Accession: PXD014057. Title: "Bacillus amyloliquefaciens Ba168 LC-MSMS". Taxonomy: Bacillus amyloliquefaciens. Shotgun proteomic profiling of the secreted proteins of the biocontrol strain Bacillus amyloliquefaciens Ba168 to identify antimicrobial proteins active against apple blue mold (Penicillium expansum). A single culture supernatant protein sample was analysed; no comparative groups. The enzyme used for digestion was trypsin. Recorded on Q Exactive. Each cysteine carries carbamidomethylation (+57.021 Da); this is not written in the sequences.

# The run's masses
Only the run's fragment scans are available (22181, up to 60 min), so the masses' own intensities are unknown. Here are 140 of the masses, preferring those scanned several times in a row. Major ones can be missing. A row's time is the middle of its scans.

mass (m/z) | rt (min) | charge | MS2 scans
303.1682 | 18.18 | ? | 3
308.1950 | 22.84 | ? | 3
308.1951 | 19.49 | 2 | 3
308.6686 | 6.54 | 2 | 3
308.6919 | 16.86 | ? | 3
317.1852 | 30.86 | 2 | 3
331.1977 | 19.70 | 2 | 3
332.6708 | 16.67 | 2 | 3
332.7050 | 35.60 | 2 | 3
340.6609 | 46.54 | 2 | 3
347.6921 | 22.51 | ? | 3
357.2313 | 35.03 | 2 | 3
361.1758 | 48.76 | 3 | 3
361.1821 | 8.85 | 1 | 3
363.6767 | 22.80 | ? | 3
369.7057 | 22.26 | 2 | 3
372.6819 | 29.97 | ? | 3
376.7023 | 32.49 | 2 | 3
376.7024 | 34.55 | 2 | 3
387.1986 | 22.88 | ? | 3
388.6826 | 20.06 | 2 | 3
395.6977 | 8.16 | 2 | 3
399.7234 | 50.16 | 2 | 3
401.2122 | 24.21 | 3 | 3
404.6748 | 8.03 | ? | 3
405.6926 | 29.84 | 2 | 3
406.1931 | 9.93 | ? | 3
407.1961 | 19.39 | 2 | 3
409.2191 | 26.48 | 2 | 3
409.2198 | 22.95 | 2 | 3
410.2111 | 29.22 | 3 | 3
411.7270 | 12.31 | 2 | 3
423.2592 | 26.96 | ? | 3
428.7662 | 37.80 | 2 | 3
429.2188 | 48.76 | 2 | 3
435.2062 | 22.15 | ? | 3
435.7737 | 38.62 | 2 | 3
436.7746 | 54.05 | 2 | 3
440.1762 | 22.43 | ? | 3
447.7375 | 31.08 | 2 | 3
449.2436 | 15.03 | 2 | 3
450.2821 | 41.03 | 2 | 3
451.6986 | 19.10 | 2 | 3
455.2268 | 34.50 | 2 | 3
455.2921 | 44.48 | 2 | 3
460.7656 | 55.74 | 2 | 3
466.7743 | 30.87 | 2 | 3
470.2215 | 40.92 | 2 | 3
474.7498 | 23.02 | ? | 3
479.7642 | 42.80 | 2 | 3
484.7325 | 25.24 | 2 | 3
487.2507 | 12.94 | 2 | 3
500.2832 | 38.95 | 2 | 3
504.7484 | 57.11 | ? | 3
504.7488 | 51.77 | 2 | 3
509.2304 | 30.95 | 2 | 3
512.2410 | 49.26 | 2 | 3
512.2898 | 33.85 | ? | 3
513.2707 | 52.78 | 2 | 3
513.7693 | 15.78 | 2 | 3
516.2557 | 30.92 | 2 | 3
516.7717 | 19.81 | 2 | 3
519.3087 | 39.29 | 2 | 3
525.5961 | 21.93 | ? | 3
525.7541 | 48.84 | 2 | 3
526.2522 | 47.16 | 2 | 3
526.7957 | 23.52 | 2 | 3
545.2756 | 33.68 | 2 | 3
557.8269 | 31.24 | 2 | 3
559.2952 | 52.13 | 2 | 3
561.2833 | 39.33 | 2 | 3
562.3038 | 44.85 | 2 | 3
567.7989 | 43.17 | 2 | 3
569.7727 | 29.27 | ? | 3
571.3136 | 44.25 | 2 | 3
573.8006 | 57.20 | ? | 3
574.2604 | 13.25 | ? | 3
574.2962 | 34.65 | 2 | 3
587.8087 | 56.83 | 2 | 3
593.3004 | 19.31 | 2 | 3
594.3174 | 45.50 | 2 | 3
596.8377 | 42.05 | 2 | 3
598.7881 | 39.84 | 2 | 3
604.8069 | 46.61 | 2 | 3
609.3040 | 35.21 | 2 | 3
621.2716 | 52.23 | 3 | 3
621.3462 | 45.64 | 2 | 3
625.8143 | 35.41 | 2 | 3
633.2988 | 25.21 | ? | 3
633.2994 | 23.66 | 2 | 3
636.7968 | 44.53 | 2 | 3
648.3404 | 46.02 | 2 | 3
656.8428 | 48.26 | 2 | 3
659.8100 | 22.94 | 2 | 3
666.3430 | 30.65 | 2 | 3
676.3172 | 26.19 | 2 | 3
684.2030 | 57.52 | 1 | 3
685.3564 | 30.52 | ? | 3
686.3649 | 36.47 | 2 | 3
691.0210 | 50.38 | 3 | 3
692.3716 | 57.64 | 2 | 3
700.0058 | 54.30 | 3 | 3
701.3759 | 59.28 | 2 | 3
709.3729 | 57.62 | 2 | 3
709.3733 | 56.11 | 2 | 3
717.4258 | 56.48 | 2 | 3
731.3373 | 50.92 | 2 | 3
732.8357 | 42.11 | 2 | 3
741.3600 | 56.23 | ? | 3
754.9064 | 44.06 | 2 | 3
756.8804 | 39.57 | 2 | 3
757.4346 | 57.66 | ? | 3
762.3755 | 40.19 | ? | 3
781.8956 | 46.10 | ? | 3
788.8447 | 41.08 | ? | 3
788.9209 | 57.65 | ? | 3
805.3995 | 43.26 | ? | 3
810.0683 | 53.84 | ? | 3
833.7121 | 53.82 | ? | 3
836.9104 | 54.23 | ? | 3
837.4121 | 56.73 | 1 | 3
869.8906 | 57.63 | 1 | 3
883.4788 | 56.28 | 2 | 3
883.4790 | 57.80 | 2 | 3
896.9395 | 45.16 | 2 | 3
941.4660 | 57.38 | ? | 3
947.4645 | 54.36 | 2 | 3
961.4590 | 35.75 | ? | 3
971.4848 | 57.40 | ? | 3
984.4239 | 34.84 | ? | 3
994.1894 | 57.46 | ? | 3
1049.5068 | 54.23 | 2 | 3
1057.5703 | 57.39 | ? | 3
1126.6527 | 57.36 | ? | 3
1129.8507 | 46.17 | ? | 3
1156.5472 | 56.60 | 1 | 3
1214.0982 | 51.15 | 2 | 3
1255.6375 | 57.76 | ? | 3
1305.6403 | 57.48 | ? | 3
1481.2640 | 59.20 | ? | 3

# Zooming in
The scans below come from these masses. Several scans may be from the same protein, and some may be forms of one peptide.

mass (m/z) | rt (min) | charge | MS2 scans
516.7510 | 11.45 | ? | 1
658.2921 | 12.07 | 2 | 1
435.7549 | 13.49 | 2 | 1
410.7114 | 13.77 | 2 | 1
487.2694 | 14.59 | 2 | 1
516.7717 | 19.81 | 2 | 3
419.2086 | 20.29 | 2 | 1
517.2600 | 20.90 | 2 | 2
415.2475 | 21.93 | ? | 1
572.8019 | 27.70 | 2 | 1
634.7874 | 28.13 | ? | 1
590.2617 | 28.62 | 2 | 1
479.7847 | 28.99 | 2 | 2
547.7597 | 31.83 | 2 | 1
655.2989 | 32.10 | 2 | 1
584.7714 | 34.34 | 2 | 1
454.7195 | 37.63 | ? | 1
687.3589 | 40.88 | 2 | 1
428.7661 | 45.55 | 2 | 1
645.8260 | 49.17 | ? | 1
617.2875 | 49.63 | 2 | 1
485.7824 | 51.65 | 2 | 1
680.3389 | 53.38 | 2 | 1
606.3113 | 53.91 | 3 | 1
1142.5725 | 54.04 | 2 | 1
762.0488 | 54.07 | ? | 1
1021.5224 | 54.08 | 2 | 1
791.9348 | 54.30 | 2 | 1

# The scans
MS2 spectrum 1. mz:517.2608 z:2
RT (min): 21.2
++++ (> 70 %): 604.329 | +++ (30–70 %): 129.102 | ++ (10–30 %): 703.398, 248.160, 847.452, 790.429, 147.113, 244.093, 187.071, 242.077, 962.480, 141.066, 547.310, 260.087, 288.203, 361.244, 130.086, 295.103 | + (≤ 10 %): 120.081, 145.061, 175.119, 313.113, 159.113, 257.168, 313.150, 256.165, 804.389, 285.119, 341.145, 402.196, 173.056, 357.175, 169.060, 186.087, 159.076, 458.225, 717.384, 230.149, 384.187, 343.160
Top candidate: AN[+0.9840]GSVGGEITK (98%)
Source protein: Spore protein (BKP66_04770, A0AAP7NA88)
Fragment annotation: {"147.113": "y1", "248.160": "y2", "361.244": "y3", "547.310": "y5", "604.329": "y6", "703.398": "y7", "790.429": "y8", "847.452": "y9", "962.480": "y10", "187.071": "b2", "244.093": "b3", "129.102": "y1-H2O", "130.086": "y1-NH3", "230.149": "y2-H2O", "169.060": "b2-H2O", "313.113": "b4-H2O", "159.076": "a2", "145.061": "int. GS", "173.056": "int. N[+0.9840]G", "242.077": "int. N[+0.9840]GS-H2O", "260.087": "int. N[+0.9840]GS", "343.160": "int. VGGE", "357.175": "int. GGEI"}

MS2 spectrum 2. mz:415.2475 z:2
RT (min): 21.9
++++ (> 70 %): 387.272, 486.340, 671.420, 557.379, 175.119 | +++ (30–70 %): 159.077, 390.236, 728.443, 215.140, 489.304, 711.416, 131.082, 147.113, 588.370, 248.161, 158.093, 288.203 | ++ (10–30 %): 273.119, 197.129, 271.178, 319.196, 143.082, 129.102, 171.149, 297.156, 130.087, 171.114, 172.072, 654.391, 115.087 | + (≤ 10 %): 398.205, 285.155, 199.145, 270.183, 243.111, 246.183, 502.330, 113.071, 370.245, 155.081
Top candidate: TGNAVVLR (99%)
Source protein: Gamma-glutamyl phosphate reductase (proA, A0AAP3YFA5)
Fragment annotation: {"175.119": "y1", "288.203": "y2", "387.272": "y3", "486.340": "y4", "557.379": "y5", "671.420": "y6", "728.443": "y7", "159.077": "b2", "273.119": "b3", "158.093": "y1-NH3", "271.178": "y2-NH3", "370.245": "y3-NH3", "654.391": "y6-NH3", "711.416": "y7-NH3", "131.082": "a2", "171.114": "int. AV", "171.149": "int. VV-CO", "172.072": "int. GN", "199.145": "int. VV", "243.111": "int. GNA", "270.183": "int. AVV", "285.155": "int. NAV"}

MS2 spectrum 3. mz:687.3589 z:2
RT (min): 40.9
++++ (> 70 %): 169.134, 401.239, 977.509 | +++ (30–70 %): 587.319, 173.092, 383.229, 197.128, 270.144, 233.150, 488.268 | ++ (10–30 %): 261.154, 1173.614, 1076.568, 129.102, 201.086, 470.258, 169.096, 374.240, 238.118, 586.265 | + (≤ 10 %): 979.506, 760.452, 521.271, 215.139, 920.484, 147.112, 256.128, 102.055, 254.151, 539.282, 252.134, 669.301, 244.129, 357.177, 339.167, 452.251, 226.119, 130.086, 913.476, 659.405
Top candidate: AEPVGCTATILNK (99%)
Source protein: Probable manganese-dependent inorganic pyrophosphatase (ppaC, A0AAP3YER3)
Fragment annotation: {"147.112": "y1", "261.154": "y2", "374.240": "y3", "659.405": "y6", "760.452": "y7", "920.484": "y8", "977.509": "y9", "1076.568": "y10", "1173.614": "y11", "587.319": "y11^2", "201.086": "b2", "129.102": "y1-H2O", "130.086": "y1-NH3", "244.129": "y2-NH3", "173.092": "a2", "270.144": "a3", "169.134": "int. PV-CO", "197.128": "int. PV", "215.139": "int. TI", "254.151": "int. PVG", "586.265": "int. PVGCTA", "102.055": "imm. E"}

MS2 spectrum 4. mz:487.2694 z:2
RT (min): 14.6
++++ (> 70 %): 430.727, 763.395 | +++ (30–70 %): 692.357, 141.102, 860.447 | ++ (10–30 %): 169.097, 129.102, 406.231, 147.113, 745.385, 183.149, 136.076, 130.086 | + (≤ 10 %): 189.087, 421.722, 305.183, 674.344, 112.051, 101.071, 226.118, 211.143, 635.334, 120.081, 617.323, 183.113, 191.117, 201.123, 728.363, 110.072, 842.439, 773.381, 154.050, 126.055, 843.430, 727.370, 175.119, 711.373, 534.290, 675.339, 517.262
Top candidate: IPAGTQTGTK (99%)
Source protein: Chaperone protein DnaJ (dnaJ, A0AAP7N5R7)
Fragment annotation: {"147.113": "y1", "305.183": "y3", "406.231": "y4", "534.290": "y5", "635.334": "y6", "692.357": "y7", "763.395": "y8", "860.447": "y9", "430.727": "y9^2", "211.143": "b2", "129.102": "y1-H2O", "130.086": "y1-NH3", "517.262": "y5-NH3", "617.323": "y6-H2O", "674.344": "y7-H2O", "745.385": "y8-H2O", "842.439": "y9-H2O", "843.430": "y9-NH3", "421.722": "y9-H2O^2", "183.149": "a2", "141.102": "int. PA-CO", "169.097": "int. PA", "226.118": "int. PAG", "101.071": "imm. Q"}

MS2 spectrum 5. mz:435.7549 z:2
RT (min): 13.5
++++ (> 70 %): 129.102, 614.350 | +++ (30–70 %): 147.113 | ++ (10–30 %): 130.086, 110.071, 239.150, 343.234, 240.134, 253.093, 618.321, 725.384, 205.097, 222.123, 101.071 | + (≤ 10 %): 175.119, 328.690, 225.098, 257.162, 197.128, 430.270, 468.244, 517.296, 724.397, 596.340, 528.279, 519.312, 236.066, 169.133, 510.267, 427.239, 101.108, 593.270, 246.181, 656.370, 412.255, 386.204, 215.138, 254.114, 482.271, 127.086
Top candidate: KQPSSPVK (99%)
Source protein: SPOR domain-containing protein (PV946_03515, A0AAP4DHU5)
Fragment annotation: {"147.113": "y1", "246.181": "y2", "343.234": "y3", "430.270": "y4", "517.296": "y5", "614.350": "y6", "257.162": "b2", "528.279": "b5", "724.397": "b7", "129.102": "y1-H2O", "130.086": "y1-NH3", "412.255": "y4-H2O", "596.340": "y6-H2O", "725.384": "y7-NH3", "239.150": "b2-H2O", "240.134": "b2-NH3", "510.267": "b5-H2O", "101.108": "a1", "427.239": "precursor-NH3^2", "169.133": "int. PV-CO", "197.128": "int. PV", "468.244": "int. PSSPV", "101.071": "imm. Q"}

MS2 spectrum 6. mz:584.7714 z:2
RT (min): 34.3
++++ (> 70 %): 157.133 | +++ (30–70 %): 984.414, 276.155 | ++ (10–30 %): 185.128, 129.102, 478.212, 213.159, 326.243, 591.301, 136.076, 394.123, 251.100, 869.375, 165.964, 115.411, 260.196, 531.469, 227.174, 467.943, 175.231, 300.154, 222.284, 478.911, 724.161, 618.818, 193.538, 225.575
Top candidate: LADYDISDEK (99%)
Source protein: Iron-containing alcohol dehydrogenase (PV946_18470, A0AAP3YI26)
Fragment annotation: {"276.155": "y2", "478.212": "y4", "591.301": "y5", "869.375": "y7", "984.414": "y8", "185.128": "b2", "300.154": "b3", "129.102": "y1-H2O", "157.133": "a2", "394.123": "int. DYD", "136.076": "imm. Y"}

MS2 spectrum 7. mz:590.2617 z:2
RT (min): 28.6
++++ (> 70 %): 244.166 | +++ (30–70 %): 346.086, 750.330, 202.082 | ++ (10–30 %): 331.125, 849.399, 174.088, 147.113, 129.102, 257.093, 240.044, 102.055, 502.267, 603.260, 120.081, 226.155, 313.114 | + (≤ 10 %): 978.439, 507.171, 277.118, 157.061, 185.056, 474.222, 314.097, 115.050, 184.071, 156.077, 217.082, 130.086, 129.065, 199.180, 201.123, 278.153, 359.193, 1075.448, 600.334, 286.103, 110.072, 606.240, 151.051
Top candidate: NSEVFEDDPK (99%)
Source protein: SPOR domain-containing protein (PV946_03515, A0AAP4DHU5)
Fragment annotation: {"147.113": "y1", "244.166": "y2", "359.193": "y3", "474.222": "y4", "603.260": "y5", "750.330": "y6", "849.399": "y7", "978.439": "y8", "202.082": "b2", "331.125": "b3", "129.102": "y1-H2O", "130.086": "y1-NH3", "226.155": "y2-H2O", "184.071": "b2-H2O", "185.056": "b2-NH3", "313.114": "b3-H2O", "314.097": "b3-NH3", "174.088": "a2", "217.082": "int. SE", "277.118": "int. FE", "507.171": "int. FEDD", "102.055": "imm. E", "120.081": "imm. F"}

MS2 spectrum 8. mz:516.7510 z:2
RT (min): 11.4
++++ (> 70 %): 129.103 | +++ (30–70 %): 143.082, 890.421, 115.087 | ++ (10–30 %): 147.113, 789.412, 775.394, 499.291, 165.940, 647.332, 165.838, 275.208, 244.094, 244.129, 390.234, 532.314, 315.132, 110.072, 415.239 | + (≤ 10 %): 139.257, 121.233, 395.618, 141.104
Top candidate: AADGADAADKK (99%)
Source protein: SPOR domain-containing protein (PV946_03515, A0AAP4DHU5)
Fragment annotation: {"147.113": "y1", "275.208": "y2", "390.234": "y3", "532.314": "y5", "647.332": "y6", "775.394": "y8", "890.421": "y9", "143.082": "b2", "315.132": "b4", "129.103": "y1-H2O", "115.087": "a2", "244.094": "int. ADG", "244.129": "int. DK"}

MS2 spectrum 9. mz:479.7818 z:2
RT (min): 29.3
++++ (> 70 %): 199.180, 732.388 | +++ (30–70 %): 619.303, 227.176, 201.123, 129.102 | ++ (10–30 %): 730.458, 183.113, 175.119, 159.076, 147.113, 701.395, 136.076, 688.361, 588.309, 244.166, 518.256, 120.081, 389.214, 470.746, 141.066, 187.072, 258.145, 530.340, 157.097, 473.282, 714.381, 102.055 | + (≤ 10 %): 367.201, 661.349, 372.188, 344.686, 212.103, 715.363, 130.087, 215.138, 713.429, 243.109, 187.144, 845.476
Top candidate: LILTENQK (99%)
Source protein: Gamma-glutamyl phosphate reductase (proA, A0AAP3YFA5)
Fragment annotation: {"147.113": "y1", "389.214": "y3", "518.256": "y4", "619.303": "y5", "732.388": "y6", "845.476": "y7", "227.176": "b2", "129.102": "y1-H2O", "130.087": "y1-NH3", "258.145": "y2-NH3", "372.188": "y3-NH3", "714.381": "y6-H2O", "715.363": "y6-NH3", "199.180": "a2", "187.144": "int. LT-CO", "215.138": "int. LT", "243.109": "int. NQ", "102.055": "imm. E"}

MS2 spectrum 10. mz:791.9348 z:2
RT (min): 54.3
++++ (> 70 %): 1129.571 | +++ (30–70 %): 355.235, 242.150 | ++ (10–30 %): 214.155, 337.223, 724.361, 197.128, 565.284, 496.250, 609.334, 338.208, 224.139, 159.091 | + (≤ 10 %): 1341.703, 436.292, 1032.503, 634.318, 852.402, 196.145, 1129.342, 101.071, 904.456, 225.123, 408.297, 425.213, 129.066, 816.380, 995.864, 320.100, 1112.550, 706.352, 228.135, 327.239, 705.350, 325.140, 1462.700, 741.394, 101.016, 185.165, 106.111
Top candidate: QLLVPGAAQAIDQMK (99%)
Source protein: Spore protein (BKP66_04770, A0AAP7NA88)
Fragment annotation: {"634.318": "y5", "705.350": "y6", "904.456": "y8", "1032.503": "y10", "1129.571": "y11", "565.284": "y11^2", "1341.703": "y13", "242.150": "b2", "355.235": "b3", "816.380": "y7-NH3", "1112.550": "y11-NH3", "224.139": "b2-H2O", "225.123": "b2-NH3", "337.223": "b3-H2O", "338.208": "b3-NH3", "436.292": "b4-H2O", "101.071": "a1", "214.155": "a2", "327.239": "a3", "129.066": "int. GA", "197.128": "int. VP", "425.213": "int. PGAAQ", "496.250": "int. PGAAQA"}

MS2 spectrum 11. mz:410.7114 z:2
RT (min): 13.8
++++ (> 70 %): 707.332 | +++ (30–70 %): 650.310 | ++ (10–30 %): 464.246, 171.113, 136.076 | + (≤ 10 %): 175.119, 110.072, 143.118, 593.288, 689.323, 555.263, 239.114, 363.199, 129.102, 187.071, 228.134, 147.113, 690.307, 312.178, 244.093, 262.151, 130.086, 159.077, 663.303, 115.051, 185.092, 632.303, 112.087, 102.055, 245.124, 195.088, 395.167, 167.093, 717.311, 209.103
Top candidate: LGGETTSR (99%)
Source protein: Spore protein (BKP66_04770, A0AAP7NA88)
Fragment annotation: {"175.119": "y1", "262.151": "y2", "363.199": "y3", "464.246": "y4", "593.288": "y5", "650.310": "y6", "707.332": "y7", "171.113": "b2", "228.134": "b3", "245.124": "y2-NH3", "632.303": "y6-H2O", "689.323": "y7-H2O", "690.307": "y7-NH3", "143.118": "a2", "115.051": "int. GG", "159.077": "int. GE-CO", "187.071": "int. GE", "244.093": "int. GGE", "102.055": "imm. E", "112.087": "imm. R-NH3"}

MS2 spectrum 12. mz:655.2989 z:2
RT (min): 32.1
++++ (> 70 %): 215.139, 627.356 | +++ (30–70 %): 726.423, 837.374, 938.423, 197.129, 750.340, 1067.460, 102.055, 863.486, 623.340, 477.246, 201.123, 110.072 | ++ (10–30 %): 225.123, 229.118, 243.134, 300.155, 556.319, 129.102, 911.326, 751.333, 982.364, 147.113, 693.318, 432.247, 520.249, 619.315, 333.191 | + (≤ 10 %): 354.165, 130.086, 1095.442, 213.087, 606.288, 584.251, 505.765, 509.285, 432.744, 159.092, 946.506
Top candidate: ELETSGSESGWK (99%)
Source protein: SPOR domain-containing protein (PV946_03515, A0AAP4DHU5)
Fragment annotation: {"147.113": "y1", "333.191": "y2", "477.246": "y4", "606.288": "y5", "693.318": "y6", "750.340": "y7", "837.374": "y8", "938.423": "y9", "1067.460": "y10", "243.134": "b2", "129.102": "y1-H2O", "130.086": "y1-NH3", "225.123": "b2-H2O", "354.165": "b3-H2O", "102.055": "a1", "215.139": "a2", "159.092": "imm. W"}
Probable co-eluting peptide: DIAM[+15.9949]HVAAVNPR [z=2] - b2 229.118, b3 300.155, y5 556.319, b5 584.251, y6 627.356, y7 726.423, y8 863.486

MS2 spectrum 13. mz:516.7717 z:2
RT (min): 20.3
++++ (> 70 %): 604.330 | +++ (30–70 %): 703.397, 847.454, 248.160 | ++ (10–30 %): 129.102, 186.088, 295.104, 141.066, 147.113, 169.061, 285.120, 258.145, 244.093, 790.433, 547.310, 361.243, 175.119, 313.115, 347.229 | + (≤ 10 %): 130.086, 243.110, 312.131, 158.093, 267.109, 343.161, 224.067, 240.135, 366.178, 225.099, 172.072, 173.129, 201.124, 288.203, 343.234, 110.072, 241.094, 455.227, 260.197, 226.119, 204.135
Compared with scan 1, this peptide measures about 0.98 Da lighter. Shared peaks include scan 1's y1, y2, y3, y5, y6, y7, y8 and y9. Moved by the same mass: that scan's b2 to 186.088, b3 to 243.110.
Top candidate: ANGSVGGEITK (99%)
Source protein: Spore protein (BKP66_04770, A0AAP7NA88)
Fragment annotation: {"147.113": "y1", "248.160": "y2", "361.243": "y3", "547.310": "y5", "604.330": "y6", "703.397": "y7", "790.433": "y8", "847.454": "y9", "186.088": "b2", "243.110": "b3", "129.102": "y1-H2O", "130.086": "y1-NH3", "343.234": "y3-H2O", "169.061": "b2-NH3", "225.099": "b3-H2O", "312.131": "b4-H2O", "313.115": "b4-NH3", "158.093": "a2", "172.072": "int. NG", "244.093": "int. GGE", "343.161": "int. VGGE"}

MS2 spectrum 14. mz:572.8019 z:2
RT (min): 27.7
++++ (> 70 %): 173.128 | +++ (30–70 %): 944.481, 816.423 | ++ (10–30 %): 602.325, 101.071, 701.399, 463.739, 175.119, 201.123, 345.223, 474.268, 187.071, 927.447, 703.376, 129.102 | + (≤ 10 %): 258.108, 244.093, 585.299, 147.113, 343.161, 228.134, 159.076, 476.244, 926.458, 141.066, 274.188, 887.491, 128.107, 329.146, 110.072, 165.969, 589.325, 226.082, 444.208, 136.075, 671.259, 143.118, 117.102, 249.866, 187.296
Top candidate: TVQDVQEAVR (99%)
Source protein: Gamma-glutamyl phosphate reductase (proA, A0AAP3YFA5)
Fragment annotation: {"175.119": "y1", "274.188": "y2", "345.223": "y3", "474.268": "y4", "602.325": "y5", "701.399": "y6", "816.423": "y7", "944.481": "y8", "201.123": "b2", "444.208": "b4", "585.299": "y5-NH3", "927.447": "y8-NH3", "463.739": "y8-H2O^2", "173.128": "a2", "228.134": "int. VQ", "244.093": "int. QD", "258.108": "int. QE", "329.146": "int. QEA", "343.161": "int. VQD", "101.071": "imm. Q"}

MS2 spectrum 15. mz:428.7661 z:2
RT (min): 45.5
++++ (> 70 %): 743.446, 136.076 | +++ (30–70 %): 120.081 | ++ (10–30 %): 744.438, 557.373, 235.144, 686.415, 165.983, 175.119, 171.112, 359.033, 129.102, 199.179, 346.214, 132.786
Top candidate: LGEGVLLR (85%)
Source protein: M42 family metallopeptidase (PV946_04530, A0AAP3YCG8)
Fragment annotation: {"175.119": "y1", "557.373": "y5", "686.415": "y6", "743.446": "y7", "171.112": "b2"}

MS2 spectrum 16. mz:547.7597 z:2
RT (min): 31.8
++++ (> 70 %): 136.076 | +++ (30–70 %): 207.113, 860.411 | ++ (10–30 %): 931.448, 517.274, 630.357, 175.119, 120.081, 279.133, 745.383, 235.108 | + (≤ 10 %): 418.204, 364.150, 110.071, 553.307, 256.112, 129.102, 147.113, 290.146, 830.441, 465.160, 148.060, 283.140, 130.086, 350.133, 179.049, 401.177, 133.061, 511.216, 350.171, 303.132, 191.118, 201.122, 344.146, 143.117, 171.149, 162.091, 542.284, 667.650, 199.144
Top candidate: YADDIVQDR (99%)
Source protein: M42 family metallopeptidase (PV946_04530, A0AAP3YCG8)
Fragment annotation: {"175.119": "y1", "290.146": "y2", "418.204": "y3", "517.274": "y4", "630.357": "y5", "745.383": "y6", "860.411": "y7", "931.448": "y8", "235.108": "b2", "350.133": "b3", "465.160": "b4", "401.177": "y3-NH3", "207.113": "a2", "344.146": "int. DDI", "136.076": "imm. Y"}

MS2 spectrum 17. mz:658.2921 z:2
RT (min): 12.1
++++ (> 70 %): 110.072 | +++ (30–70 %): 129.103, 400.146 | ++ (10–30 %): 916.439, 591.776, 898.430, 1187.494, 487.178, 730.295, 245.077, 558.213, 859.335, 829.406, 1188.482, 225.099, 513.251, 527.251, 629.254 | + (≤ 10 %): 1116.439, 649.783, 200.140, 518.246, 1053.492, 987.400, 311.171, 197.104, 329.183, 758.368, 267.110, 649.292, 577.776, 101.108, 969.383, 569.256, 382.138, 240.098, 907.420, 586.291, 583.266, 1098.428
Top candidate: KAEQETAASHED (99%)
Source protein: SPOR domain-containing protein (PV946_03515, A0AAP4DHU5)
Fragment annotation: {"400.146": "y3", "487.178": "y4", "558.213": "y5", "629.254": "y6", "730.295": "y7", "859.335": "y8", "987.400": "y9", "1116.439": "y10", "1187.494": "y11", "200.140": "b2", "329.183": "b3", "586.291": "b5", "758.368": "b7", "829.406": "b8", "916.439": "b9", "1053.492": "b10", "527.251": "b10^2", "591.776": "b11^2", "245.077": "y2-H2O", "382.138": "y3-H2O", "969.383": "y9-H2O", "1098.428": "y10-H2O", "311.171": "b3-H2O", "569.256": "b5-NH3", "898.430": "b9-H2O", "518.246": "b10-H2O^2", "583.266": "b11-NH3^2", "101.108": "a1", "649.292": "precursor-H2O^2", "649.783": "precursor-NH3^2", "197.104": "int. SH-CO", "225.099": "int. SH", "267.110": "int. HE", "110.072": "imm. H"}

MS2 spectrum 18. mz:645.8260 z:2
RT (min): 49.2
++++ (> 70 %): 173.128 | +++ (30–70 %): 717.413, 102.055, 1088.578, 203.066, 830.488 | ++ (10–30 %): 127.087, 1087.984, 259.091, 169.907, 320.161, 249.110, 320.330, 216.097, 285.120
Top candidate: SDEEIALEGISK (85%)
Source protein: Iron-containing alcohol dehydrogenase (PV946_18470, A0AAP3YI26)
Fragment annotation: {"717.413": "y7", "830.488": "y8", "1088.578": "y10", "203.066": "b2", "102.055": "imm. E"}

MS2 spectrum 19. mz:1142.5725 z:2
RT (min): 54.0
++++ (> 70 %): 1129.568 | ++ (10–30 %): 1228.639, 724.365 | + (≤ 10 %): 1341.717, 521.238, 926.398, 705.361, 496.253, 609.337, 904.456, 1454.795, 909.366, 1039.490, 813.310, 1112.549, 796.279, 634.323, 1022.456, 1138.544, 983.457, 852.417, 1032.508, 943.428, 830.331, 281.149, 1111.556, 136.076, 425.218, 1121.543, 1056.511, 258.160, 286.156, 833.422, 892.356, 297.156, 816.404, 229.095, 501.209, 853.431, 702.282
Relative to scan 10, this peptide measures about 701.28 Da heavier. The peaks in common include scan 10's y5, y6, y8, y10, y11 and y13. Shifted by that mass: scan 10's b2 to 943.428 (b9 here), b3 to 1056.511 (b10 here).
Top candidate: ANNNSSNQLLVPGAAQAIDQMK (99%)
Source protein: Spore protein (BKP66_04770, A0AAP7NA88)
Fragment annotation: {"521.238": "y4", "634.323": "y5", "705.361": "y6", "833.422": "y7", "904.456": "y8", "1032.508": "y10", "1129.568": "y11", "1228.639": "y12", "1341.717": "y13", "1454.795": "y14", "501.209": "b5", "702.282": "b7", "830.331": "b8", "943.428": "b9", "1056.511": "b10", "816.404": "y7-NH3", "1111.556": "y11-H2O", "1112.549": "y11-NH3", "813.310": "b8-NH3", "926.398": "b9-NH3", "1039.490": "b10-NH3", "1138.544": "b11-NH3", "229.095": "int. NN", "297.156": "int. PGAA", "425.218": "int. PGAAQ", "496.253": "int. PGAAQA"}

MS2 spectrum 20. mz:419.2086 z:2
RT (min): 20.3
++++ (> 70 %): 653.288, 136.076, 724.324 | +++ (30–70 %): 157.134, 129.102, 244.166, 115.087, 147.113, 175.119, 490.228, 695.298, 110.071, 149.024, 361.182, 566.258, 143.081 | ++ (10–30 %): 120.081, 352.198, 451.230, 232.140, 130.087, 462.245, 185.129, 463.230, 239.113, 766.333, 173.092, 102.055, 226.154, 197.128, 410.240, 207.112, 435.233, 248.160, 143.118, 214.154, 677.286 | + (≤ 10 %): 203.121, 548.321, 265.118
Top candidate: LAYEEGR (99%)
Source protein: Dihydroorotase (pyrC, A0AAP7N8T9)
Fragment annotation: {"175.119": "y1", "232.140": "y2", "361.182": "y3", "490.228": "y4", "653.288": "y5", "724.324": "y6", "185.129": "b2", "157.134": "a2", "102.055": "imm. E", "136.076": "imm. Y"}

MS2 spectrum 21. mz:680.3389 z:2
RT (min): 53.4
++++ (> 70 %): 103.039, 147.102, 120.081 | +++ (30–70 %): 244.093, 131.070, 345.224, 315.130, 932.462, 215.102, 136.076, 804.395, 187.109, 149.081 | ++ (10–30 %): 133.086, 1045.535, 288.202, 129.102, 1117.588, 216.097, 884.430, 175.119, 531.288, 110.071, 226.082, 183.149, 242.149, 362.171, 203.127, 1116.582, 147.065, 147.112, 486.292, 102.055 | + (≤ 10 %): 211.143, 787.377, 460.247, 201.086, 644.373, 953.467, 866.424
Top candidate: NEALQCIADGLR (99%)
Source protein: Gamma-glutamyl phosphate reductase (proA, A0AAP3YFA5)
Fragment annotation: {"175.119": "y1", "288.202": "y2", "345.224": "y3", "460.247": "y4", "531.288": "y5", "644.373": "y6", "804.395": "y7", "932.462": "y8", "1045.535": "y9", "1116.582": "y10", "244.093": "b2", "315.130": "b3", "787.377": "y7-NH3", "226.082": "b2-H2O", "216.097": "a2", "102.055": "imm. E"}

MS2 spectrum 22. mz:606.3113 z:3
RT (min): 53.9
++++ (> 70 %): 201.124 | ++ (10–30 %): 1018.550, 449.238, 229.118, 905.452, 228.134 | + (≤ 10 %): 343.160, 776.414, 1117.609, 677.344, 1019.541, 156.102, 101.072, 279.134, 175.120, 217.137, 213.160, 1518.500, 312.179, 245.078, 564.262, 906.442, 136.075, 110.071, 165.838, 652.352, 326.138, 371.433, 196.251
Top candidate: DIEDVQVLEVIDHHR (99%)
Source protein: Probable manganese-dependent inorganic pyrophosphatase (ppaC, A0AAP3YER3)
Fragment annotation: {"175.120": "y1", "312.179": "y2", "449.238": "y3", "564.262": "y4", "677.344": "y5", "776.414": "y6", "905.452": "y7", "1018.550": "y8", "1117.609": "y9", "229.118": "b2", "201.124": "a2", "213.160": "int. VL", "228.134": "int. VQ", "245.078": "int. ED", "343.160": "int. DVQ", "101.072": "imm. Q", "110.071": "imm. H"}

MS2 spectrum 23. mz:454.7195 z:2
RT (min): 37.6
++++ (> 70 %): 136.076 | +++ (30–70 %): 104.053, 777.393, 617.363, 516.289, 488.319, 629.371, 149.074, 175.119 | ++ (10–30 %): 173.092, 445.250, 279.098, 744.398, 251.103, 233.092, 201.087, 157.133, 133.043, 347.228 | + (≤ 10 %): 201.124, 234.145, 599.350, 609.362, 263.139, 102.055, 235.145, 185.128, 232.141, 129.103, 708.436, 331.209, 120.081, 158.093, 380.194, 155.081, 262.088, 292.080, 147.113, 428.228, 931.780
Top candidate: MCESLLR (98%)
Source protein: Iron-containing alcohol dehydrogenase (PV946_18470, A0AAP3YI26)
Fragment annotation: {"175.119": "y1", "488.319": "y4", "617.363": "y5", "777.393": "y6", "292.080": "b2", "158.093": "y1-NH3", "599.350": "y5-H2O", "380.194": "y6-H2O^2", "102.055": "imm. E", "104.053": "imm. M", "133.043": "imm. C(cam)"}

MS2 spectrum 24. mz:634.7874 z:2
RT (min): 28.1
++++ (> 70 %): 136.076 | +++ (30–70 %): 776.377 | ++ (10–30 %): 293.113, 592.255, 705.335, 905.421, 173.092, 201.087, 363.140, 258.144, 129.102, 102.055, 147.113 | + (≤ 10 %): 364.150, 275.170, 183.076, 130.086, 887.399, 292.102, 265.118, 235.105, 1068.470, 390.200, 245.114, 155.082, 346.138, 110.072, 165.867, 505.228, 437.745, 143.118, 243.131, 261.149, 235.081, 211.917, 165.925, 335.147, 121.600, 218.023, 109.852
Top candidate: EAYEALSDDQK (99%)
Source protein: Chaperone protein DnaJ (dnaJ, A0AAP7N5R7)
Fragment annotation: {"147.113": "y1", "275.170": "y2", "390.200": "y3", "505.228": "y4", "592.255": "y5", "705.335": "y6", "776.377": "y7", "905.421": "y8", "1068.470": "y9", "201.087": "b2", "364.150": "b3", "129.102": "y1-H2O", "130.086": "y1-NH3", "258.144": "y2-NH3", "887.399": "y8-H2O", "183.076": "b2-H2O", "346.138": "b3-H2O", "102.055": "a1", "173.092": "a2", "235.105": "int. AY", "265.118": "int. YE-CO", "293.113": "int. YE", "136.076": "imm. Y"}

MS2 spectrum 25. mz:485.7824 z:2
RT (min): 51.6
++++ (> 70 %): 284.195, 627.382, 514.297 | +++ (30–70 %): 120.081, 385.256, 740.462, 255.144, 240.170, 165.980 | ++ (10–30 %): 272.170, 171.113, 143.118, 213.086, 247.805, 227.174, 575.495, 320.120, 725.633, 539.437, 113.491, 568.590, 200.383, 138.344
Top candidate: ETIIEIPR (99%)
Source protein: Chaperone protein DnaJ (dnaJ, A0AAP7N5R7)
Fragment annotation: {"272.170": "y2", "385.256": "y3", "514.297": "y4", "627.382": "y5", "740.462": "y6", "255.144": "y2-NH3", "213.086": "b2-H2O", "227.174": "int. II"}

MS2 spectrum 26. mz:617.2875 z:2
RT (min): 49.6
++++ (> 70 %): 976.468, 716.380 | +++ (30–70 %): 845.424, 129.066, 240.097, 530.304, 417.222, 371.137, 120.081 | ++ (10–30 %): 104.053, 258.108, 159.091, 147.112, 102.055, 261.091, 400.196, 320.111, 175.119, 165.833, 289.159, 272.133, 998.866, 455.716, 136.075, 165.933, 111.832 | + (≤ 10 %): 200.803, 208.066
Top candidate: EQMEWLQNR (99%)
Source protein: Dihydroorotase (pyrC, A0AAP7N8T9)
Fragment annotation: {"175.119": "y1", "289.159": "y2", "417.222": "y3", "530.304": "y4", "716.380": "y5", "845.424": "y6", "976.468": "y7", "258.108": "b2", "272.133": "y2-NH3", "400.196": "y3-NH3", "240.097": "b2-H2O", "371.137": "b3-H2O", "102.055": "a1", "261.091": "int. ME", "104.053": "imm. M", "159.091": "imm. W"}

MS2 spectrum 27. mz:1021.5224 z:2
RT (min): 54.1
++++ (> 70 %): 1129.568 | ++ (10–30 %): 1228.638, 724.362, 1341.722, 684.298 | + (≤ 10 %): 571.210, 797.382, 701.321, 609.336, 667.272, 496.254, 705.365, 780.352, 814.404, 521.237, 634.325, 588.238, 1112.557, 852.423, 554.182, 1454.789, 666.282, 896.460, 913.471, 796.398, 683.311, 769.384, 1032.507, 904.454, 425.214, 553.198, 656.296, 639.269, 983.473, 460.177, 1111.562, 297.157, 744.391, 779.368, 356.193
Compared with scan 10, this peptide measures about 459.18 Da heavier. Recurring here: scan 10's y5, y6, y8, y10, y11 and y13. Shifted by that mass: scan 10's b2 to 701.321 (b7 here), b3 to 814.404 (b8 here).
Top candidate: SGNSNQLLVPGAAQAIDQMK (99%)
Source protein: a variant or close relative of Spore protein (BKP66_04770, A0AAP7NA88)
Fragment annotation: {"521.237": "y4", "634.325": "y5", "705.365": "y6", "904.454": "y8", "1032.507": "y10", "1129.568": "y11", "1228.638": "y12", "1341.722": "y13", "1454.789": "y14", "460.177": "b5", "588.238": "b6", "701.321": "b7", "814.404": "b8", "913.471": "b9", "1111.562": "y11-H2O", "1112.557": "y11-NH3", "571.210": "b6-NH3", "683.311": "b7-H2O", "684.298": "b7-NH3", "796.398": "b8-H2O", "797.382": "b8-NH3", "896.460": "b9-NH3", "297.157": "int. PGAA", "356.193": "int. NQL", "425.214": "int. PGAAQ", "496.254": "int. PGAAQA"}

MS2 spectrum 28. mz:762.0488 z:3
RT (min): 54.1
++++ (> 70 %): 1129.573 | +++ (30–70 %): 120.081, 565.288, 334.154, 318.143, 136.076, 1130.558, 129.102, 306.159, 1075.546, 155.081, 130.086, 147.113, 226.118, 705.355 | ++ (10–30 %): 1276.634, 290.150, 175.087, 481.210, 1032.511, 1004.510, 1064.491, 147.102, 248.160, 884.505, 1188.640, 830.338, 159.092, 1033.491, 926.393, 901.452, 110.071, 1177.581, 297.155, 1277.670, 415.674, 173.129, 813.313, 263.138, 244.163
Same neutral mass as scan 19, in a different charge state and at about the same time. Recurring here: scan 19's b8, y6, y10 and y11.
Top candidate: ANNNSSNQLLVPGAAQAIDQMK (60%)
Source protein: Spore protein (BKP66_04770, A0AAP7NA88), if the peptide is right
Fragment annotation: {"147.113": "y1", "705.355": "y6", "1032.511": "y10", "1129.573": "y11", "565.288": "y11^2", "830.338": "b8", "129.102": "y1-H2O", "130.086": "y1-NH3", "813.313": "b8-NH3", "926.393": "b9-NH3", "226.118": "int. PGA", "297.155": "int. PGAA"}

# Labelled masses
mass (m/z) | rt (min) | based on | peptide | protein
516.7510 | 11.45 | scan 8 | AADGADAADKK | SPOR domain-containing protein (A0AAP4DHU5)
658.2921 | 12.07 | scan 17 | KAEQETAASHED | SPOR domain-containing protein (A0AAP4DHU5)
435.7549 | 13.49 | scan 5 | KQPSSPVK | SPOR domain-containing protein (A0AAP4DHU5)
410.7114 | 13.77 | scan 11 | LGGETTSR | Spore protein (A0AAP7NA88)
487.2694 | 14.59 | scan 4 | IPAGTQTGTK | dnaJ
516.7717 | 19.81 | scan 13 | ANGSVGGEITK | Spore protein (A0AAP7NA88)
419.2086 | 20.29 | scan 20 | LAYEEGR | pyrC
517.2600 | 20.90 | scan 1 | AN[+0.9840]GSVGGEITK | Spore protein (A0AAP7NA88)
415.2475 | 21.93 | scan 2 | TGNAVVLR | proA
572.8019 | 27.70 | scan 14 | TVQDVQEAVR | proA
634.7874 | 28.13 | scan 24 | EAYEALSDDQK | dnaJ
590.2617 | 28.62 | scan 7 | NSEVFEDDPK | SPOR domain-containing protein (A0AAP4DHU5)
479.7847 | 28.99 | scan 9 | LILTENQK | proA
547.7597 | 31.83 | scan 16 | YADDIVQDR | M42 family metallopeptidase (A0AAP3YCG8)
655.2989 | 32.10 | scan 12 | ELETSGSESGWK | SPOR domain-containing protein (A0AAP4DHU5)
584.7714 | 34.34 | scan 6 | LADYDISDEK | Iron-containing alcohol dehydrogenase (A0AAP3YI26)
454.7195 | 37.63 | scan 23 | MCESLLR | Iron-containing alcohol dehydrogenase (A0AAP3YI26)
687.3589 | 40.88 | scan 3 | AEPVGCTATILNK | ppaC
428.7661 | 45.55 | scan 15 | LGEGVLLR | M42 family metallopeptidase (A0AAP3YCG8)
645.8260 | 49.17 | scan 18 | SDEEIALEGISK | Iron-containing alcohol dehydrogenase (A0AAP3YI26)
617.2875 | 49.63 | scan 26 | EQMEWLQNR | pyrC
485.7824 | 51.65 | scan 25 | ETIIEIPR | dnaJ
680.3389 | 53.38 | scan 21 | NEALQCIADGLR | proA
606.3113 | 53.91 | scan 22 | DIEDVQVLEVIDHHR | ppaC
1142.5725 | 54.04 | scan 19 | ANNNSSNQLLVPGAAQAIDQMK | Spore protein (A0AAP7NA88)
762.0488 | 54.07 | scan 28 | ANNNSSNQLLVPGAAQAIDQMK (uncertain) | Spore protein (A0AAP7NA88), if the peptide is right
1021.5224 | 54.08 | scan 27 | SGNSNQLLVPGAAQAIDQMK | a variant or close relative of Spore protein (A0AAP7NA88)
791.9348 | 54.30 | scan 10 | QLLVPGAAQAIDQMK | Spore protein (A0AAP7NA88)

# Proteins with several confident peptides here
- Scans 1, 10, 11, 13, 19 and 27: 5 peptides of Spore protein (BKP66_04770, A0AAP7NA88) or of its close relatives. Scan 28 may belong here too.
- Scans 2, 9, 14 and 21: 4 peptides of Gamma-glutamyl phosphate reductase (proA, A0AAP3YFA5). These scans cover residues 27-38, 43-50, 138-145 and 320-329 of its 415 residues.
- Scans 3 and 22: 2 peptides of Probable manganese-dependent inorganic pyrophosphatase (ppaC, A0AAP3YER3). These scans cover residues 85-99 and 113-125 of its 309 residues.
- Scans 4, 24 and 25: 3 peptides of Chaperone protein DnaJ (dnaJ, A0AAP7N5R7). These scans cover residues 51-61, 134-141 and 298-307 of its 375 residues.
- Scans 5, 7, 8, 12 and 17: 5 peptides of SPOR domain-containing protein (PV946_03515, A0AAP4DHU5). These scans cover residues 52-63, 76-85, 103-110, 291-301 and 312-323 of its 333 residues.
- Scans 6, 18 and 23: 3 peptides of Iron-containing alcohol dehydrogenase (PV946_18470, A0AAP3YI26). These scans cover residues 216-222, 320-331 and 345-354 of its 387 residues.
- Scans 15 and 16: 2 peptides of M42 family metallopeptidase (PV946_04530, A0AAP3YCG8). These scans cover residues 36-44 and 252-259 of its 357 residues.
- Scans 20 and 26: 2 peptides of Dihydroorotase (pyrC, A0AAP7N8T9). These scans cover residues 102-110 and 419-425 of its 428 residues.